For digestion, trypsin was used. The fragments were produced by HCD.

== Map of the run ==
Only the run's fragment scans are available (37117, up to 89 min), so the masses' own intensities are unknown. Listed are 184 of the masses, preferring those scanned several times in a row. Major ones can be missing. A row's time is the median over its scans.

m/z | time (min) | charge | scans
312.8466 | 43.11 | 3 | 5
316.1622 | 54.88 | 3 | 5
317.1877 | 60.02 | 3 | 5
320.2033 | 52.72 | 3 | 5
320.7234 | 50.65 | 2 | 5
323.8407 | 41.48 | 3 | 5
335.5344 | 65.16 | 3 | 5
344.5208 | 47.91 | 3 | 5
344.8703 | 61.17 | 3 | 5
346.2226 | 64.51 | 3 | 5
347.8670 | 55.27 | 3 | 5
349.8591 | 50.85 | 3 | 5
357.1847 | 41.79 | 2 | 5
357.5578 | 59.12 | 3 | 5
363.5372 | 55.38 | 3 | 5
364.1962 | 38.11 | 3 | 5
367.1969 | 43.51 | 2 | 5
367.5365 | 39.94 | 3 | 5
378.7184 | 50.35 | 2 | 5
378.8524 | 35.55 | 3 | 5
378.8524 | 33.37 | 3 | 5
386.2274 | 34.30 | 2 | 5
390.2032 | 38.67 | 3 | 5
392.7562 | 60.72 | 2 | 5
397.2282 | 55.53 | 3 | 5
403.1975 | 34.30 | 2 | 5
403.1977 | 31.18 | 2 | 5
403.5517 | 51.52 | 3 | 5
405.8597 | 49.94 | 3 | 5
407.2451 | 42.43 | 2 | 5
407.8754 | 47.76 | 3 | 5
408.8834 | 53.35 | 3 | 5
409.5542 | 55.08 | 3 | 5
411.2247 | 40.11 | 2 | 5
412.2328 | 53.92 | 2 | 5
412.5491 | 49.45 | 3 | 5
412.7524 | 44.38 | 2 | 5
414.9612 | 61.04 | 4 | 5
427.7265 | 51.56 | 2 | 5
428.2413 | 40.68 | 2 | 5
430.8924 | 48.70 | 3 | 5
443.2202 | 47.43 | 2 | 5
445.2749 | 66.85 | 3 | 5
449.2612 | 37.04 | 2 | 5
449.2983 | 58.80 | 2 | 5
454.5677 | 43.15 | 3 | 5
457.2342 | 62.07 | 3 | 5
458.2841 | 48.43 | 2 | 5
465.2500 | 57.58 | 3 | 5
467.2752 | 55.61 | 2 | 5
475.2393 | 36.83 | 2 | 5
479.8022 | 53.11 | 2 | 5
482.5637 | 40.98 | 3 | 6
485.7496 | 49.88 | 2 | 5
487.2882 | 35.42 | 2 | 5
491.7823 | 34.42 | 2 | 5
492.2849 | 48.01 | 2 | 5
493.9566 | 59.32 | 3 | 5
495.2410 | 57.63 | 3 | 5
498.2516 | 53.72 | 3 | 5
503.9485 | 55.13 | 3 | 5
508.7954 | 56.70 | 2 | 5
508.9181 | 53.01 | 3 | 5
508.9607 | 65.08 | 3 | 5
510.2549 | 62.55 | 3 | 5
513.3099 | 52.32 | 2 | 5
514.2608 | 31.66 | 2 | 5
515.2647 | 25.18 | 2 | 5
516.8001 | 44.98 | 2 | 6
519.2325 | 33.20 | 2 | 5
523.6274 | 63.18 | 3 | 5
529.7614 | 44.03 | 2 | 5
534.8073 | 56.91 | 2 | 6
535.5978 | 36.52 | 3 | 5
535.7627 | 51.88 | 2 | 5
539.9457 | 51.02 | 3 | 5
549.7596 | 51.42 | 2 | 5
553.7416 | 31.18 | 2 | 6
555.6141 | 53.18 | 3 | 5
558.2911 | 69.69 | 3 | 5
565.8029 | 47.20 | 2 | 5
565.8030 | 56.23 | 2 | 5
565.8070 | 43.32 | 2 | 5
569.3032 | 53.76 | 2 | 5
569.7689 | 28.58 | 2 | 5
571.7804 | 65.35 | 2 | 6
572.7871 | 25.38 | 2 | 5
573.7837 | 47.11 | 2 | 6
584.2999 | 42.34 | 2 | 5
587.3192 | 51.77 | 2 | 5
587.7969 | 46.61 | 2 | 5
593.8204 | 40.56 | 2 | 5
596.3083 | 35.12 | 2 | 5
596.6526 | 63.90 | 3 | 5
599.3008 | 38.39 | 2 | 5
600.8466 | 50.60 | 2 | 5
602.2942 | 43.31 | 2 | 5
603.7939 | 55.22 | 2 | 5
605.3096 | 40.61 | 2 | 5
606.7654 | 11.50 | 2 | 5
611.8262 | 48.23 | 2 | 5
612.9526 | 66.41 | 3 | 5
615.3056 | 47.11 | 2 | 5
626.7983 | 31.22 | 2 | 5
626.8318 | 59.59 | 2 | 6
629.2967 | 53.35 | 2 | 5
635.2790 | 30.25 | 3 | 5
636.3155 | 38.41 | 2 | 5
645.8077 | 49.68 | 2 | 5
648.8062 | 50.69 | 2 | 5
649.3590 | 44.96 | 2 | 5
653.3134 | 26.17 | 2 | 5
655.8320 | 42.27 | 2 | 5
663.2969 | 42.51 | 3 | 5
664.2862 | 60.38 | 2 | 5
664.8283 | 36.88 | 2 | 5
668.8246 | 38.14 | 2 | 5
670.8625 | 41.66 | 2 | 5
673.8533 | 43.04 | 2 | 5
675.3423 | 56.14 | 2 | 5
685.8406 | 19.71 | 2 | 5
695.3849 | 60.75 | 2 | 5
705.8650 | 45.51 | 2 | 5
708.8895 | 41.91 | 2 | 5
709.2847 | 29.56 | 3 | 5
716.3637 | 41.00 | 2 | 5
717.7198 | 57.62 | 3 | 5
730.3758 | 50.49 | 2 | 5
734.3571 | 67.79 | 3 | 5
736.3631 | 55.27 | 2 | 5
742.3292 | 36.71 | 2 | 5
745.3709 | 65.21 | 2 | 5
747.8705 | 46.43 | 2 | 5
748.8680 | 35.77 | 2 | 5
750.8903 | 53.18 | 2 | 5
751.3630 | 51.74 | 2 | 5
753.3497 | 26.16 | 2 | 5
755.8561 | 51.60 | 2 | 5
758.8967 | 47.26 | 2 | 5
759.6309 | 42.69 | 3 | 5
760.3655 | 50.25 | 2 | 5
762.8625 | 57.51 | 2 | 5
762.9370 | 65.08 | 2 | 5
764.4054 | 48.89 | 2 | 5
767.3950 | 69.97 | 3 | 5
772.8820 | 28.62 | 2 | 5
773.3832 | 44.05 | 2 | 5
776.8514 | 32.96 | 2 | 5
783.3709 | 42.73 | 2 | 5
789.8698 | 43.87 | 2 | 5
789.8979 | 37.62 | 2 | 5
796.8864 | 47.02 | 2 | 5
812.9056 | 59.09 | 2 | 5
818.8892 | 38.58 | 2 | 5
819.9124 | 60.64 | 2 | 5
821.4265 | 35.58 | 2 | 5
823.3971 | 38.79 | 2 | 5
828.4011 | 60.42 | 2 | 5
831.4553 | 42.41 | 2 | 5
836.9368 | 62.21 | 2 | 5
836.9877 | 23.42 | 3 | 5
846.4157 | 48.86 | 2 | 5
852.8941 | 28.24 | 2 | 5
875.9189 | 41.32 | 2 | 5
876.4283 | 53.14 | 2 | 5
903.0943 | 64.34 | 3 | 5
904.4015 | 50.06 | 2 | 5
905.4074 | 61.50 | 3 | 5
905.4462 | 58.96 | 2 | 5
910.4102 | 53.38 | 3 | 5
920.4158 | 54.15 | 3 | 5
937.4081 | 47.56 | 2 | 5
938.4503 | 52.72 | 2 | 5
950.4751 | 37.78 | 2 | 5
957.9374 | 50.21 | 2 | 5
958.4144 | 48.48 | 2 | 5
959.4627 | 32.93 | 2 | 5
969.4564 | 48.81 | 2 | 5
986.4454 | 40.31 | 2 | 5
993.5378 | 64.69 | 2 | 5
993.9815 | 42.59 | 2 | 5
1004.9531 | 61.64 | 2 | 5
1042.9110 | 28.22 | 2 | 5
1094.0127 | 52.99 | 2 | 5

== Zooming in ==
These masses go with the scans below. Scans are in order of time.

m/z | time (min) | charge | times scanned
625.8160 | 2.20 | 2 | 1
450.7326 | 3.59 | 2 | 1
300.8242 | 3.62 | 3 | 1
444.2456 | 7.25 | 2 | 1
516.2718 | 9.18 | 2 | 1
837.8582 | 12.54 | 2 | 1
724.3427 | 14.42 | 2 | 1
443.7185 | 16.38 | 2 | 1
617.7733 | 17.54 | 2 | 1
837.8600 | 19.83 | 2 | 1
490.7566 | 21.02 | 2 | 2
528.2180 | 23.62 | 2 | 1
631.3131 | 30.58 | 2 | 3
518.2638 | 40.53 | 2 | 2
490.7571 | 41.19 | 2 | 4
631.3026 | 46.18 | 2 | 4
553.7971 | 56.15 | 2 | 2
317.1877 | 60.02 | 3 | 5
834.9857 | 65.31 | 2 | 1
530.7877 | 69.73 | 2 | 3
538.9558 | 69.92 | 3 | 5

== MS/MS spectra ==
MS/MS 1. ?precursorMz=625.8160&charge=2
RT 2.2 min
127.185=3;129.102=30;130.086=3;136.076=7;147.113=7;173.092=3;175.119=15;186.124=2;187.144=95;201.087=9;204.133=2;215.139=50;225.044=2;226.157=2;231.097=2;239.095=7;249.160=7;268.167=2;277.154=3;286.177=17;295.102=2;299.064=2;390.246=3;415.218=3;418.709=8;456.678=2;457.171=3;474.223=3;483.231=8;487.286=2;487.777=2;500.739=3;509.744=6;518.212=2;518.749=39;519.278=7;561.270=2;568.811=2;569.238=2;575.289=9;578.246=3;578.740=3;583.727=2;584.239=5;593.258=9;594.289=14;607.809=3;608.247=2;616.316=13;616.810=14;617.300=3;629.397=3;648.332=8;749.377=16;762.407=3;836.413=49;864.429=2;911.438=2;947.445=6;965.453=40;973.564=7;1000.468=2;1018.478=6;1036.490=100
Candidate: TLAESTEESKR
P(correct): 99%
Annotated peaks: 175.119 -> y1, 390.246 -> y3, 648.332 -> y5, 749.377 -> y6, 836.413 -> y7, 418.709 -> y7^2+, 965.453 -> y8, 483.231 -> y8^2+, 1036.490 -> y9, 518.749 -> y9^2+, 575.289 -> y10^2+, 215.139 -> b2, 286.177 -> b3, 415.218 -> b4, 947.445 -> y8-H2O, 474.223 -> y8-H2O^2+, 1018.478 -> y9-H2O, 509.744 -> y9-H2O^2+, 268.167 -> b3-H2O, 187.144 -> a2, 616.810 -> precursor-H2O^2+, 617.300 -> precursor-NH3^2+, 173.092 -> internal-AE-CO, 201.087 -> internal-AE, 231.097 -> internal-TE

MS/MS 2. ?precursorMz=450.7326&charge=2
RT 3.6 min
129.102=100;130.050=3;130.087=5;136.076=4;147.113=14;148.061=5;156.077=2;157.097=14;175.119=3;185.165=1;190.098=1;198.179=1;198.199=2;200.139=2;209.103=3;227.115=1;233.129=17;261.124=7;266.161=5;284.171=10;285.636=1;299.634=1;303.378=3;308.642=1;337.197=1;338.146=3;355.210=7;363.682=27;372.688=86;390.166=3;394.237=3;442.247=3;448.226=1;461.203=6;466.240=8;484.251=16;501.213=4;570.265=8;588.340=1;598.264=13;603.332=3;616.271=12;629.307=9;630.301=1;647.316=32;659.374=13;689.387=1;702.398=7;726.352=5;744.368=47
Candidate: GVPYEAHK
P(correct): 99%
Annotated peaks: 147.113 -> y1, 284.171 -> y2, 355.210 -> y3, 484.251 -> y4, 647.316 -> y5, 744.368 -> y6, 372.688 -> y6^2+, 157.097 -> b2, 130.087 -> y1-NH3, 266.161 -> y2-H2O, 337.197 -> y3-H2O, 466.240 -> y4-H2O, 629.307 -> y5-H2O, 726.352 -> y6-H2O, 363.682 -> y6-H2O^2+, 129.102 -> a2, 209.103 -> internal-AH, 233.129 -> internal-PY-CO, 261.124 -> internal-PY, 338.146 -> internal-EAH, 390.166 -> internal-PYE, 461.203 -> internal-PYEA, 501.213 -> internal-YEAH, 598.264 -> internal-PYEAH, 136.076 -> immonium Y

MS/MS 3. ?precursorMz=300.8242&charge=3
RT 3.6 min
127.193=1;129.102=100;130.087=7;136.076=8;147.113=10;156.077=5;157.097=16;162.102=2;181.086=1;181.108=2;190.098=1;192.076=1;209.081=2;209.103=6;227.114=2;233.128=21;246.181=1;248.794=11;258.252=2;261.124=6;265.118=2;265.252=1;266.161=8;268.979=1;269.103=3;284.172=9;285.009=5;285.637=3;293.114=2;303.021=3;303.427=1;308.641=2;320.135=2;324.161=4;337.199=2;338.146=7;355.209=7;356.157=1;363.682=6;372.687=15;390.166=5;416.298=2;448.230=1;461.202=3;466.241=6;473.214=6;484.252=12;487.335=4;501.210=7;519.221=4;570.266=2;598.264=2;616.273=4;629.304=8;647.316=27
The same neutral mass as scan 2, in a different charge state and at about the same time. Recurring here: scan 2's b2, y1, y2, y3, y4, y5 and y6^2+.
Candidate: GVPYEAHK
P(correct): 99%
Annotated peaks: 147.113 -> y1, 284.172 -> y2, 355.209 -> y3, 484.252 -> y4, 647.316 -> y5, 324.161 -> y5^2+, 372.687 -> y6^2+, 248.794 -> y6^3+, 157.097 -> b2, 130.087 -> y1-NH3, 266.161 -> y2-H2O, 337.199 -> y3-H2O, 466.241 -> y4-H2O, 629.304 -> y5-H2O, 363.682 -> y6-H2O^2+, 129.102 -> a2, 181.108 -> internal-AH-CO, 209.103 -> internal-AH, 233.128 -> internal-PY-CO, 261.124 -> internal-PY, 265.118 -> internal-YE-CO, 293.114 -> internal-YE, 320.135 -> internal-EAH-H2O, 338.146 -> internal-EAH, 390.166 -> internal-PYE, 461.202 -> internal-PYEA, 501.210 -> internal-YEAH, 598.264 -> internal-PYEAH, 136.076 -> immonium Y

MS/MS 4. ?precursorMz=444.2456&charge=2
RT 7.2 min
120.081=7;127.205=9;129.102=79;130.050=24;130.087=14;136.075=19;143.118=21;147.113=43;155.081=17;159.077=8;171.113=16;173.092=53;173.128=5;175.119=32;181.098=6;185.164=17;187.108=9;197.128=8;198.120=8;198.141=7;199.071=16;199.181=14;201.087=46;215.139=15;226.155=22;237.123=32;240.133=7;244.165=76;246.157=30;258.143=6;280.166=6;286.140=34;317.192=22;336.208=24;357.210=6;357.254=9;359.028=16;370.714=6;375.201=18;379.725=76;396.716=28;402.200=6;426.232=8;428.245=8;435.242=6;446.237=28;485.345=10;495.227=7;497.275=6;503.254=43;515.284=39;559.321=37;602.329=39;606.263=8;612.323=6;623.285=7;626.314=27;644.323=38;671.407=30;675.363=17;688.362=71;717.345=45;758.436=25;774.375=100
Candidate: (+42.01)-SSGEKLPK
P(correct): 90%
Annotated peaks: 147.113 -> y1, 244.165 -> y2, 357.254 -> y3, 485.345 -> y4, 671.407 -> y6, 336.208 -> y6^2+, 758.436 -> y7, 379.725 -> y7^2+, 130.050 -> b1, 644.323 -> b6, 129.102 -> y1-H2O, 130.087 -> y1-NH3, 226.155 -> y2-H2O, 370.714 -> y7-H2O^2+, 199.071 -> b2-H2O, 626.314 -> b6-H2O, 435.242 -> precursor-H2O^2+, 402.200 -> internal-SGEK

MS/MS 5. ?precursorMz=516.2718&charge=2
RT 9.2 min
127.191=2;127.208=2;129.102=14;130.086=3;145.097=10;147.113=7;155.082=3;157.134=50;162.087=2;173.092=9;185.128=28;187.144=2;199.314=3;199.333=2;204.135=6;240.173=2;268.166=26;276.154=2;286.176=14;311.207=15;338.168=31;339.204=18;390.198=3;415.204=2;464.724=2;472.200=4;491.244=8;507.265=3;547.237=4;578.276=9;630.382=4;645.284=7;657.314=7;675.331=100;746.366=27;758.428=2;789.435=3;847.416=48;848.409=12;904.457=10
Candidate: ALTAPSTGEGK
P(correct): 99%
Annotated peaks: 147.113 -> y1, 204.135 -> y2, 390.198 -> y4, 491.244 -> y5, 578.276 -> y6, 675.331 -> y7, 338.168 -> y7^2+, 746.366 -> y8, 847.416 -> y9, 185.128 -> b2, 286.176 -> b3, 129.102 -> y1-H2O, 130.086 -> y1-NH3, 657.314 -> y7-H2O, 415.204 -> y9-H2O^2+, 268.166 -> b3-H2O, 339.204 -> b4-H2O, 157.134 -> a2, 507.265 -> precursor-H2O^2+, 145.097 -> internal-TA-CO, 155.082 -> internal-TA-H2O, 173.092 -> internal-TA, 472.200 -> internal-PSTGE

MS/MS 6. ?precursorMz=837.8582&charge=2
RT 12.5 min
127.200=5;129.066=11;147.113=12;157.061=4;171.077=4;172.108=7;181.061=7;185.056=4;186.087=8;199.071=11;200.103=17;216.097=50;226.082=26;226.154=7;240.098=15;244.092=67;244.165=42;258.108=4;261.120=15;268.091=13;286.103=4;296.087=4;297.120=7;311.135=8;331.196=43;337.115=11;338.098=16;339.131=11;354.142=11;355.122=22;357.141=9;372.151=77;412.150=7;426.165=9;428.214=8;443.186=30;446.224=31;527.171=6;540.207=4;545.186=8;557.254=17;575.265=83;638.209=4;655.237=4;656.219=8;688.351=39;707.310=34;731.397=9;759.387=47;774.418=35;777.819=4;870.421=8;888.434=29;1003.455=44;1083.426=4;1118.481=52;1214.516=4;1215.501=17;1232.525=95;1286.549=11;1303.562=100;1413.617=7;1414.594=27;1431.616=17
Candidate: NEQANDDEAIEDSPK
P(correct): 99%
Annotated peaks: 147.113 -> y1, 244.165 -> y2, 331.196 -> y3, 446.224 -> y4, 575.265 -> y5, 688.351 -> y6, 759.387 -> y7, 888.434 -> y8, 1003.455 -> y9, 1118.481 -> y10, 1232.525 -> y11, 1303.562 -> y12, 1431.616 -> y13, 244.092 -> b2, 372.151 -> b3, 443.186 -> b4, 226.154 -> y2-H2O, 428.214 -> y4-H2O, 557.254 -> y5-H2O, 870.421 -> y8-H2O, 1214.516 -> y11-H2O, 1215.501 -> y11-NH3, 1413.617 -> y13-H2O, 1414.594 -> y13-NH3, 707.310 -> y13-H2O^2+, 226.082 -> b2-H2O, 354.142 -> b3-H2O, 355.122 -> b3-NH3, 426.165 -> b4-NH3, 540.207 -> b5-NH3, 1083.426 -> b10-NH3, 216.097 -> a2, 172.108 -> internal-QA-CO, 186.087 -> internal-AN, 200.103 -> internal-QA, 240.098 -> internal-EQ-H2O, 258.108 -> internal-EQ

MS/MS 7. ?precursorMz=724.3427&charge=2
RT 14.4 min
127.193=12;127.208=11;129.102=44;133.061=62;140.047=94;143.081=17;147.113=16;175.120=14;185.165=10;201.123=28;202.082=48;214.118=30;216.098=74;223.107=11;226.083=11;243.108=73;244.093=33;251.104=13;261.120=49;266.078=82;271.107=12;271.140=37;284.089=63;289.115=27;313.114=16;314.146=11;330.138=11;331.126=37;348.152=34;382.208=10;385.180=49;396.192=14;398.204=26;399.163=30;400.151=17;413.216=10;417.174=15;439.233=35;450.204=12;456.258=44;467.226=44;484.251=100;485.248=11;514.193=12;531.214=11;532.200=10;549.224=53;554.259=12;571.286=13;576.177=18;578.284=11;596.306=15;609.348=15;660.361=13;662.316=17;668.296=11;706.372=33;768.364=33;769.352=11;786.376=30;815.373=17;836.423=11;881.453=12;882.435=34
Candidate: none found

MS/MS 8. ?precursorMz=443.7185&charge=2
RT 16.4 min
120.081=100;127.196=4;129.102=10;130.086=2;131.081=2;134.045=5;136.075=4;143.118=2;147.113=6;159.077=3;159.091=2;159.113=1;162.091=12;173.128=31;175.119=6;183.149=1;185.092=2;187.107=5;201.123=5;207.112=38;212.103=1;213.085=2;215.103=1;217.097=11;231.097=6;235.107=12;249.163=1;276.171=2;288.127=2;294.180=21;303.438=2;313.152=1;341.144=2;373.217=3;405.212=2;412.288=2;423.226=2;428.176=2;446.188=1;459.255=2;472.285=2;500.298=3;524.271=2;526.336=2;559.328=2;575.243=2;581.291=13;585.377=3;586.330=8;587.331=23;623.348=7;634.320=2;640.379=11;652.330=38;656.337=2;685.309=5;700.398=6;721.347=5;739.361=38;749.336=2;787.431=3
Candidate: FSAGTEFK
P(correct): 99%
Annotated peaks: 147.113 -> y1, 294.180 -> y2, 423.226 -> y3, 524.271 -> y4, 581.291 -> y5, 652.330 -> y6, 739.361 -> y7, 235.107 -> b2, 129.102 -> y1-H2O, 130.086 -> y1-NH3, 276.171 -> y2-H2O, 405.212 -> y3-H2O, 634.320 -> y6-H2O, 721.347 -> y7-H2O, 217.097 -> b2-H2O, 575.243 -> b6-H2O, 207.112 -> a2, 131.081 -> internal-SA-CO, 159.077 -> internal-SA, 213.085 -> internal-TE-H2O, 231.097 -> internal-TE, 120.081 -> immonium F

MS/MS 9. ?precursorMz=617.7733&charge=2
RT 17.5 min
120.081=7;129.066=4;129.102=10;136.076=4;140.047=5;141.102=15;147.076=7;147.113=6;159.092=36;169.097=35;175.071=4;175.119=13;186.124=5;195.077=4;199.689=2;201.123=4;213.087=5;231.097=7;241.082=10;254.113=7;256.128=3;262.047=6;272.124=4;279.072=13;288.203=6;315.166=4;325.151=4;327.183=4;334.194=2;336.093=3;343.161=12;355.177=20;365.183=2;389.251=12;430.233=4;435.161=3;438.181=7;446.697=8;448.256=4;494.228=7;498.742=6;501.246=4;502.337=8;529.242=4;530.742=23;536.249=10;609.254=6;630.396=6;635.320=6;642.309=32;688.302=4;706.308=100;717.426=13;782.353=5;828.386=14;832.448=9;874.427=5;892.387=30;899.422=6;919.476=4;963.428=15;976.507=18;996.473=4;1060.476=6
Candidate: SSPAWPDEM(+15.99)AK
P(correct): 99%
Annotated peaks: 147.113 -> y1, 365.183 -> y3, 494.228 -> y4, 609.254 -> y5, 706.308 -> y6, 892.387 -> y7, 446.697 -> y7^2+, 963.428 -> y8, 1060.476 -> y9, 530.742 -> y9^2+, 175.071 -> b2, 272.124 -> b3, 343.161 -> b4, 529.242 -> b5, 129.102 -> y1-H2O, 201.123 -> y2-NH3, 430.233 -> y4-CH4SO, 642.309 -> y6-CH4SO, 688.302 -> y6-H2O, 828.386 -> y7-CH4SO, 438.181 -> y7-NH3^2+, 899.422 -> y8-CH4SO, 996.473 -> y9-CH4SO, 498.742 -> y9-CH4SO^2+, 254.113 -> b3-H2O, 325.151 -> b4-H2O, 147.076 -> a2, 315.166 -> a4, 501.246 -> a5, 141.102 -> internal-PA-CO, 169.097 -> internal-PA, 213.087 -> internal-PD, 256.128 -> internal-SPA, 355.177 -> internal-PAW, 159.092 -> immonium W

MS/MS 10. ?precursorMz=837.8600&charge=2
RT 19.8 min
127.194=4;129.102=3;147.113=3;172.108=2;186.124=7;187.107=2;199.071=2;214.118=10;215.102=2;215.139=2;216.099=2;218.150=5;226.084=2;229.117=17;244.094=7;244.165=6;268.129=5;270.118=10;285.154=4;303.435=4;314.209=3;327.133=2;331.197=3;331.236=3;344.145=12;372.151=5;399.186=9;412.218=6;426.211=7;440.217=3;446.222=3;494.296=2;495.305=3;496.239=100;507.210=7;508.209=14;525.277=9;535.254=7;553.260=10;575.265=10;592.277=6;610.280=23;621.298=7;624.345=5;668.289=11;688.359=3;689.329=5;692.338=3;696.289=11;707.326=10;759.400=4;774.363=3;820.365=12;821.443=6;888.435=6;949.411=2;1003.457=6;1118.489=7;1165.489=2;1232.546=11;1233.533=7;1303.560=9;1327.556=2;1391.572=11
Same precursor as scan 6, but 7 min later. Recurring here: that scan's y5, y6, y7, y8, y9, y10, y11 and y12.
Candidate: NEQANDDEAIEDSPK
P(correct): 99%
Annotated peaks: 147.113 -> y1, 244.165 -> y2, 331.197 -> y3, 446.222 -> y4, 575.265 -> y5, 688.359 -> y6, 759.400 -> y7, 888.435 -> y8, 1003.457 -> y9, 1118.489 -> y10, 1232.546 -> y11, 1303.560 -> y12, 244.094 -> b2, 372.151 -> b3, 129.102 -> y1-H2O, 226.084 -> b2-H2O, 216.099 -> a2

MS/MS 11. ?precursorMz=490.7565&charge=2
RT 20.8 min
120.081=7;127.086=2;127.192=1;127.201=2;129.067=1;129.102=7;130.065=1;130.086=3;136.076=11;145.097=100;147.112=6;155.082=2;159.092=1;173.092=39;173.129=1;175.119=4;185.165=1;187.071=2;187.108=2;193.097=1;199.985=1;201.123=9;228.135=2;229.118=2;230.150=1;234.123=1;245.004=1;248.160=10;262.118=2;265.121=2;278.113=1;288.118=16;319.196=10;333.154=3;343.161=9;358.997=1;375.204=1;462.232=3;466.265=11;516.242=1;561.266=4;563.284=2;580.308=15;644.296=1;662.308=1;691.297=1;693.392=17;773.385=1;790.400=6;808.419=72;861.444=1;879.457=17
Candidate: TADLNFATK
P(correct): 99%
Annotated peaks: 147.112 -> y1, 248.160 -> y2, 319.196 -> y3, 466.265 -> y4, 580.308 -> y5, 693.392 -> y6, 808.419 -> y7, 879.457 -> y8, 173.092 -> b2, 288.118 -> b3, 662.308 -> b6, 129.102 -> y1-H2O, 130.086 -> y1-NH3, 230.150 -> y2-H2O, 563.284 -> y5-NH3, 861.444 -> y8-H2O, 155.082 -> b2-H2O, 145.097 -> a2, 187.071 -> internal-AD, 201.123 -> internal-DL-CO, 228.135 -> internal-LN, 229.118 -> internal-DL, 234.123 -> internal-NF-CO, 262.118 -> internal-NF, 333.154 -> internal-NFA, 343.161 -> internal-DLN, 375.204 -> internal-LNF, 120.081 -> immonium F

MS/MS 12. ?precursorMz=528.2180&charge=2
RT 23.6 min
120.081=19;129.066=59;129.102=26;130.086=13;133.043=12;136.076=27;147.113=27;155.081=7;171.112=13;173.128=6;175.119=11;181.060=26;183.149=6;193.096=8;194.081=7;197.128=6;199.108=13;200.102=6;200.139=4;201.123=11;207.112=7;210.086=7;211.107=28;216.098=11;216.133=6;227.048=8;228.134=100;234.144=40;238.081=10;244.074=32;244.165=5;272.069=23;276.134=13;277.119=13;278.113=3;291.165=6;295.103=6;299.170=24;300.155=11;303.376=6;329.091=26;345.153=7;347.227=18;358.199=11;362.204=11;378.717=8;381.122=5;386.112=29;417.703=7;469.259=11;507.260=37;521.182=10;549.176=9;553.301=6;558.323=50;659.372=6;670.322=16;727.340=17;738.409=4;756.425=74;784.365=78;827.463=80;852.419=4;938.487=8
Candidate: (-17.03)-QC(+57.02)GGYC(+57.02)LSK
P(correct): 99%
Annotated peaks: 147.113 -> y1, 234.144 -> y2, 347.227 -> y3, 507.260 -> y4, 670.322 -> y5, 727.340 -> y6, 784.365 -> y7, 272.069 -> b2, 329.091 -> b3, 386.112 -> b4, 549.176 -> b5, 129.102 -> y1-H2O, 130.086 -> y1-NH3, 216.133 -> y2-H2O, 244.074 -> a2, 521.182 -> a5, 278.113 -> internal-GGY, 381.122 -> internal-GYC(+57.02), 133.043 -> immonium C(cam), 136.076 -> immonium Y

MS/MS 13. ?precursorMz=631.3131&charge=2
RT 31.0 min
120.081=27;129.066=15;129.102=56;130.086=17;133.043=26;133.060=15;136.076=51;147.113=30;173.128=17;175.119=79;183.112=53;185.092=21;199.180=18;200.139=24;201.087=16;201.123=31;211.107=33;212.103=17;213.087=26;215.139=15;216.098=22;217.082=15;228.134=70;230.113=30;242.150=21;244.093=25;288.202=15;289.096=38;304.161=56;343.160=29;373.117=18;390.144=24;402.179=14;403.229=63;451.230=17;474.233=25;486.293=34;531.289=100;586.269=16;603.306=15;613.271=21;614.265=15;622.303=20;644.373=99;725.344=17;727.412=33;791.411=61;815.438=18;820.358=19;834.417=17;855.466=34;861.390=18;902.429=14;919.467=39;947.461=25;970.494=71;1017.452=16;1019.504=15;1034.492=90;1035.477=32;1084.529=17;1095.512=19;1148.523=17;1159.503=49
Candidate: LNDQM(+15.99)IQVER
P(correct): 99%
Annotated peaks: 175.119 -> y1, 304.161 -> y2, 403.229 -> y3, 531.289 -> y4, 644.373 -> y5, 791.411 -> y6, 919.467 -> y7, 1034.492 -> y8, 228.134 -> b2, 343.160 -> b3, 727.412 -> y6-CH4SO, 855.466 -> y7-CH4SO, 902.429 -> y7-NH3, 451.230 -> y7-H2O^2+, 970.494 -> y8-CH4SO, 211.107 -> b2-NH3, 200.139 -> a2, 622.303 -> precursor-H2O^2+, 216.098 -> internal-DQ-CO, 242.150 -> internal-IQ, 244.093 -> internal-DQ

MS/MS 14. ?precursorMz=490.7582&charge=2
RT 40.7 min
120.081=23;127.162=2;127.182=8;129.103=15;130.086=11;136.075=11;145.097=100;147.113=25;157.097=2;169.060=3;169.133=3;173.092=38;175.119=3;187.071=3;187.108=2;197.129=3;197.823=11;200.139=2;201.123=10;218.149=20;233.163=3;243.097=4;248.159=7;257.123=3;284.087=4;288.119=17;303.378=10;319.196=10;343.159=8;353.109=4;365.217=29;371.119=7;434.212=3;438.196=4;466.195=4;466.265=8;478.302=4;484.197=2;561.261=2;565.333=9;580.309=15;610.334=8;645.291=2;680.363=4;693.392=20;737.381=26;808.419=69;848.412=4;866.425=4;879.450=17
Same precursor as scan 11, but 20 min later. The peaks in common include scan 11's y1, y2, y3, y4, y5, y6, y7 and y8.
Candidate: TADLNFATK
P(correct): 99%
Annotated peaks: 147.113 -> y1, 248.159 -> y2, 319.196 -> y3, 466.265 -> y4, 580.309 -> y5, 693.392 -> y6, 808.419 -> y7, 879.450 -> y8, 173.092 -> b2, 288.119 -> b3, 129.103 -> y1-H2O, 130.086 -> y1-NH3, 645.291 -> b6-NH3, 145.097 -> a2, 187.071 -> internal-AD, 343.159 -> internal-DLN, 120.081 -> immonium F

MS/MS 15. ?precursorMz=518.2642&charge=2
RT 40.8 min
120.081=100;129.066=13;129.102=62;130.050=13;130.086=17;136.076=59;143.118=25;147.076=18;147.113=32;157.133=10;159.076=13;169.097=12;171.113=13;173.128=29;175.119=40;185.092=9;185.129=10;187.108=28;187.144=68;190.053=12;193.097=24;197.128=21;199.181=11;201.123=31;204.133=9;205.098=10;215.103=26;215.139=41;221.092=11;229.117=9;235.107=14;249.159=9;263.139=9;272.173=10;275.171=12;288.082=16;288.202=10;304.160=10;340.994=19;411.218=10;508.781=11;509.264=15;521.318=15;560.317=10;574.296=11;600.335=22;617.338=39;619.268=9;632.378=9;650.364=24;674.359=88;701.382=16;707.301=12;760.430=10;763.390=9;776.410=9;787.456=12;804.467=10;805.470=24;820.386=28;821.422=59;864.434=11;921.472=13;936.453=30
Candidate: VDFGGGSQLR
P(correct): 99%
Annotated peaks: 175.119 -> y1, 288.202 -> y2, 560.317 -> y5, 617.338 -> y6, 674.359 -> y7, 821.422 -> y8, 411.218 -> y8^2+, 936.453 -> y9, 215.103 -> b2, 187.108 -> a2, 509.264 -> precursor-H2O^2+, 120.081 -> immonium F

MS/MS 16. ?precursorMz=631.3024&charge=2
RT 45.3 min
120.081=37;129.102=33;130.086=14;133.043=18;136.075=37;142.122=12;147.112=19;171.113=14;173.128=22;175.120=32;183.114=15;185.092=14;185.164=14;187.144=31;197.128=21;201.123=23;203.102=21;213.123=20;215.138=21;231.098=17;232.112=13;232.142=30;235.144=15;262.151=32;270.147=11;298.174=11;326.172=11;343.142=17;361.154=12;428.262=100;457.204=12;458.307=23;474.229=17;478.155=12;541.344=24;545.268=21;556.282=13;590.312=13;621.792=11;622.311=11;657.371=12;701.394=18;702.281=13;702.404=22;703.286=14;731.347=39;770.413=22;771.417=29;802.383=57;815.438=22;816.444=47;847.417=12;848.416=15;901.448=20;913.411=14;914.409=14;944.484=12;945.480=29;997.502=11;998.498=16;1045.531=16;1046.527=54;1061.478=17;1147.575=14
Candidate: VTC(+57.02)VAWAPDSR
P(correct): 99%
Annotated peaks: 175.120 -> y1, 262.151 -> y2, 474.229 -> y4, 545.268 -> y5, 731.347 -> y6, 802.383 -> y7, 901.448 -> y8, 1061.478 -> y9, 201.123 -> b2, 361.154 -> b3, 457.204 -> y4-NH3, 183.114 -> b2-H2O, 343.142 -> b3-H2O, 173.128 -> a2, 133.043 -> immonium C(cam)

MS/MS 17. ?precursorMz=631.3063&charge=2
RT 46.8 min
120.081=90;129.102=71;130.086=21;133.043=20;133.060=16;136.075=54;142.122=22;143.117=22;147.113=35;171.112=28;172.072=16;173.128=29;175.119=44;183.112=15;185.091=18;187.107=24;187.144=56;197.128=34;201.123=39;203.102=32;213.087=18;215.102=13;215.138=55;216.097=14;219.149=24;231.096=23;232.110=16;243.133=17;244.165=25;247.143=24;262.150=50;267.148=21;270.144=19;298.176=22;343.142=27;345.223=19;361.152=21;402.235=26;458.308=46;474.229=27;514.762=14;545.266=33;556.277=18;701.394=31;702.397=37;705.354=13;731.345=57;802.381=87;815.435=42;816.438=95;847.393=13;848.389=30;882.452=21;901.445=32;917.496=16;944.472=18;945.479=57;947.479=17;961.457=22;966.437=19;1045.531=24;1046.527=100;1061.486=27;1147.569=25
The same precursor as scan 16. The peaks in common include scan 16's y1, y2, y4, y5, y6, y7, y8 and y9.
Candidate: VTC(+57.02)VAWAPDSR
P(correct): 99%
Annotated peaks: 175.119 -> y1, 262.150 -> y2, 474.229 -> y4, 545.266 -> y5, 731.345 -> y6, 802.381 -> y7, 901.445 -> y8, 1061.486 -> y9, 201.123 -> b2, 361.152 -> b3, 183.112 -> b2-H2O, 343.142 -> b3-H2O, 173.128 -> a2, 133.043 -> immonium C(cam)

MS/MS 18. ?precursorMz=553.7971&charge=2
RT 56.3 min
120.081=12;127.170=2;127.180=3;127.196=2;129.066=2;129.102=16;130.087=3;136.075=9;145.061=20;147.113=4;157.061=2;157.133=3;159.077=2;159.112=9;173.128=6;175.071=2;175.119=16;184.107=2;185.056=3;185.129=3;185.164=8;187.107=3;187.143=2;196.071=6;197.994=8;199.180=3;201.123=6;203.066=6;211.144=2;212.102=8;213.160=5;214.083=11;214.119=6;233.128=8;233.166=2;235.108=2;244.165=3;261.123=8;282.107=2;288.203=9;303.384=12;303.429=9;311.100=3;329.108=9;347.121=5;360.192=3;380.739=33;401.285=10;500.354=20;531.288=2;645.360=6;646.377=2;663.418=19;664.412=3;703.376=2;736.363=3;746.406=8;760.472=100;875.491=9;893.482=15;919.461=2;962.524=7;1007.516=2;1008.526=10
Candidate: GSSDPYVILR
P(correct): 99%
Annotated peaks: 175.119 -> y1, 288.203 -> y2, 401.285 -> y3, 500.354 -> y4, 663.418 -> y5, 760.472 -> y6, 380.739 -> y6^2+, 875.491 -> y7, 962.524 -> y8, 145.061 -> b2, 347.121 -> b4, 214.083 -> b3-H2O, 329.108 -> b4-H2O, 157.061 -> internal-SS-H2O, 175.071 -> internal-SS, 185.056 -> internal-SD-H2O, 185.164 -> internal-VI-CO, 203.066 -> internal-SD, 213.160 -> internal-VI, 233.128 -> internal-PY-CO, 261.123 -> internal-PY, 360.192 -> internal-PYV, 136.075 -> immonium Y

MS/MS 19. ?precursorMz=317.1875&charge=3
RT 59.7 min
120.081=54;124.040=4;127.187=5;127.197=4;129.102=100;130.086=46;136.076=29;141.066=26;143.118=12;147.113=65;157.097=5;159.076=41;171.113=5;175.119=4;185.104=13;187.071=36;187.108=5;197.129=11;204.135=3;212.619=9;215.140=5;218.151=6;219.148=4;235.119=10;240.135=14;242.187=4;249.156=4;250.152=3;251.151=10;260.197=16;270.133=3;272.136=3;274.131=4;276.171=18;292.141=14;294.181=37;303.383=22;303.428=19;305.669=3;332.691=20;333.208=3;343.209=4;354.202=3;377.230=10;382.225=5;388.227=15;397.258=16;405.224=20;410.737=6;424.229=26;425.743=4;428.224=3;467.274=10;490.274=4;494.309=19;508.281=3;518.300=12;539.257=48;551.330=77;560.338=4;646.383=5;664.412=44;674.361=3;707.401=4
Candidate: VGEIGPHLK
P(correct): 99%
Annotated peaks: 147.113 -> y1, 260.197 -> y2, 397.258 -> y3, 494.309 -> y4, 551.330 -> y5, 276.171 -> y5^2+, 664.412 -> y6, 425.743 -> y8^2+, 157.097 -> b2, 130.086 -> y1-NH3, 242.187 -> y2-H2O, 388.227 -> y7-H2O^2+, 129.102 -> a2, 143.118 -> internal-IG-CO, 159.076 -> internal-GE-CO, 171.113 -> internal-IG, 187.071 -> internal-GE, 235.119 -> internal-PH, 251.151 -> internal-HL, 292.141 -> internal-GPH, 405.224 -> internal-IGPH

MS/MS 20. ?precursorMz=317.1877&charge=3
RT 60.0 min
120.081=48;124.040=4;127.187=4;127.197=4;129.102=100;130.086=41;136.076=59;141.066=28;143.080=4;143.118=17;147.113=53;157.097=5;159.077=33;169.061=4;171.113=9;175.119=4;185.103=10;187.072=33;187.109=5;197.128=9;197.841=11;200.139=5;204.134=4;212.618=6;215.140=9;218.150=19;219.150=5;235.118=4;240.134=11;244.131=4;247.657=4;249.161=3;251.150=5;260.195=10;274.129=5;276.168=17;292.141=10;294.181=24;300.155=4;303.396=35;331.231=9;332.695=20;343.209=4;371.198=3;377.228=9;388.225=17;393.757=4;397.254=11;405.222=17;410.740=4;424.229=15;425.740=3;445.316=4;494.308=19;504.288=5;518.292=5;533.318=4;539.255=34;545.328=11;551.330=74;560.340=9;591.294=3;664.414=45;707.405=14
The same precursor as scan 19 and at about the same time. Shared peaks include scan 19's y1, y2, y3, y4, y5, y5^2+, y6 and y8^2+.
Candidate: VGEIGPHLK
P(correct): 99%
Annotated peaks: 147.113 -> y1, 260.195 -> y2, 397.254 -> y3, 494.308 -> y4, 247.657 -> y4^2+, 551.330 -> y5, 276.168 -> y5^2+, 664.414 -> y6, 425.740 -> y8^2+, 157.097 -> b2, 130.086 -> y1-NH3, 388.225 -> y7-H2O^2+, 129.102 -> a2, 292.141 -> internal-GPH, 300.155 -> internal-GEI, 405.222 -> internal-IGPH

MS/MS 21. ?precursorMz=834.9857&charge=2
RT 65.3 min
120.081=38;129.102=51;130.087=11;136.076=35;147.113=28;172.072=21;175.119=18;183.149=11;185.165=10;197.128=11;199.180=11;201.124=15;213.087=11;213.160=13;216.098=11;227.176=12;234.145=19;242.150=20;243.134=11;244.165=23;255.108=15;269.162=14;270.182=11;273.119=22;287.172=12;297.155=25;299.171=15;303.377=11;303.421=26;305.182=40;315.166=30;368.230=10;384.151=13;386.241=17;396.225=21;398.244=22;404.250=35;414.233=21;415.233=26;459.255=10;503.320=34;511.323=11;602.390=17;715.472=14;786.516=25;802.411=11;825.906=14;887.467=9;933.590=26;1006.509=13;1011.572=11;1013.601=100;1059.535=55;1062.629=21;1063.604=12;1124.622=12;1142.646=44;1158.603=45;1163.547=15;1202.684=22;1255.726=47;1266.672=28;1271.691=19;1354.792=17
Candidate: unknown
Seems to contain ions of: VGIQIVGDDLTVTNPK (2+, m/z 834.96): 147.113 -> y1, 244.165 -> y2, 270.182 -> b3, 459.255 -> y4, 511.323 -> b5, 1059.535 -> y10, 1158.603 -> y11, 1271.691 -> y12

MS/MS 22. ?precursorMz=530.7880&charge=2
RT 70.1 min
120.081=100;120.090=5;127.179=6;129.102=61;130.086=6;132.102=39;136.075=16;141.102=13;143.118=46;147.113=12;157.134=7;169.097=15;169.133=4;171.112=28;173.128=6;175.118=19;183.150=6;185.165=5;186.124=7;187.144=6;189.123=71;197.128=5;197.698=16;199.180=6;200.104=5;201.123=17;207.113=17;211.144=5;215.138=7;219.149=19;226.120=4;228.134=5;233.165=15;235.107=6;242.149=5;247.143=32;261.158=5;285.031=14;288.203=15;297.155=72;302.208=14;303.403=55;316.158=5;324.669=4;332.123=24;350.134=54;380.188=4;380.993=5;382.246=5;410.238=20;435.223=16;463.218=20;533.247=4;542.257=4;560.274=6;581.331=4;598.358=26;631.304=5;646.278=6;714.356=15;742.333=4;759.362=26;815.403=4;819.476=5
Candidate: FSDLPAQLGL
P(correct): 99%
Annotated peaks: 132.102 -> y1, 189.123 -> y2, 302.208 -> y3, 598.358 -> y6, 235.107 -> b2, 350.134 -> b3, 463.218 -> b4, 560.274 -> b5, 631.304 -> b6, 759.362 -> b7, 171.112 -> y2-H2O, 581.331 -> y6-NH3, 332.123 -> b3-H2O, 542.257 -> b5-H2O, 742.333 -> b7-NH3, 207.113 -> a2, 435.223 -> a4, 297.155 -> internal-PAQ, 410.238 -> internal-LPAQ, 120.081 -> immonium F

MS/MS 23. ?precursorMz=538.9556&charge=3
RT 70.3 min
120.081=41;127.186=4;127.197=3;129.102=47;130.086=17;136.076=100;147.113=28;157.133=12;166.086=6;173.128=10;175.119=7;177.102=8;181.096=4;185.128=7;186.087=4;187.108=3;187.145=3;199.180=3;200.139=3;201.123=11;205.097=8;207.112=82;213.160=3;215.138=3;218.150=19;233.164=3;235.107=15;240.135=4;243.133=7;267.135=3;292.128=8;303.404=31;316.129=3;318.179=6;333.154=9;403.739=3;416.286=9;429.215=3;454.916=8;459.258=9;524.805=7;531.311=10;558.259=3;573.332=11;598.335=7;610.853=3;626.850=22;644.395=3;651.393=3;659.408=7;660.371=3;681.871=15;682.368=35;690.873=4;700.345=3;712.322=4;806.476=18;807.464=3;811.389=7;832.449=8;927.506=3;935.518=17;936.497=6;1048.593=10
Candidate: AYQGFLEFKDVVAK
P(correct): 99%
Annotated peaks: 147.113 -> y1, 218.150 -> y2, 416.286 -> y4, 531.311 -> y5, 659.408 -> y6, 806.476 -> y7, 403.739 -> y7^2+, 935.518 -> y8, 1048.593 -> y9, 524.805 -> y9^2+, 598.335 -> y10^2+, 626.850 -> y11^2+, 690.873 -> y12^2+, 235.107 -> b2, 129.102 -> y1-H2O, 130.086 -> y1-NH3, 200.139 -> y2-H2O, 201.123 -> y2-NH3, 459.258 -> y8-H2O^2+, 681.871 -> y12-H2O^2+, 682.368 -> y12-NH3^2+, 207.112 -> a2, 177.102 -> internal-GF-CO, 186.087 -> internal-QG, 205.097 -> internal-GF, 215.138 -> internal-LE-CO, 243.133 -> internal-LE, 292.128 -> internal-YQ, 318.179 -> internal-GFL, 333.154 -> internal-QGF, 120.081 -> immonium F, 136.076 -> immonium Y

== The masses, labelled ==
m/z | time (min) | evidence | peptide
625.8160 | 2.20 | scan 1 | TLAESTEESKR
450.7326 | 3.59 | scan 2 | GVPYEAHK
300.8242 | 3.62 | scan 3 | GVPYEAHK
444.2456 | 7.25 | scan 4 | (+42.01)-SSGEKLPK
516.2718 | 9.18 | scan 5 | ALTAPSTGEGK
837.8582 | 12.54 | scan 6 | NEQANDDEAIEDSPK
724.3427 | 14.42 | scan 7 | unknown
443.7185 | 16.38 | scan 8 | FSAGTEFK
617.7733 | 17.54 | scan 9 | SSPAWPDEM(+15.99)AK
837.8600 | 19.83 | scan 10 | NEQANDDEAIEDSPK
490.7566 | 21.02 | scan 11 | TADLNFATK
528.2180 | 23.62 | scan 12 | (-17.03)-QC(+57.02)GGYC(+57.02)LSK
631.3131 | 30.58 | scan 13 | LNDQM(+15.99)IQVER
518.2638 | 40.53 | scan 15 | VDFGGGSQLR
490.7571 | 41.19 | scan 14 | TADLNFATK
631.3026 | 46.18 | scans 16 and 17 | VTC(+57.02)VAWAPDSR
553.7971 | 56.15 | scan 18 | GSSDPYVILR
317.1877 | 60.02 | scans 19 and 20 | VGEIGPHLK
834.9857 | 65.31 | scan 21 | unknown
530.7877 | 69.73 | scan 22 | FSDLPAQLGL
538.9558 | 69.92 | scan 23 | AYQGFLEFKDVVAK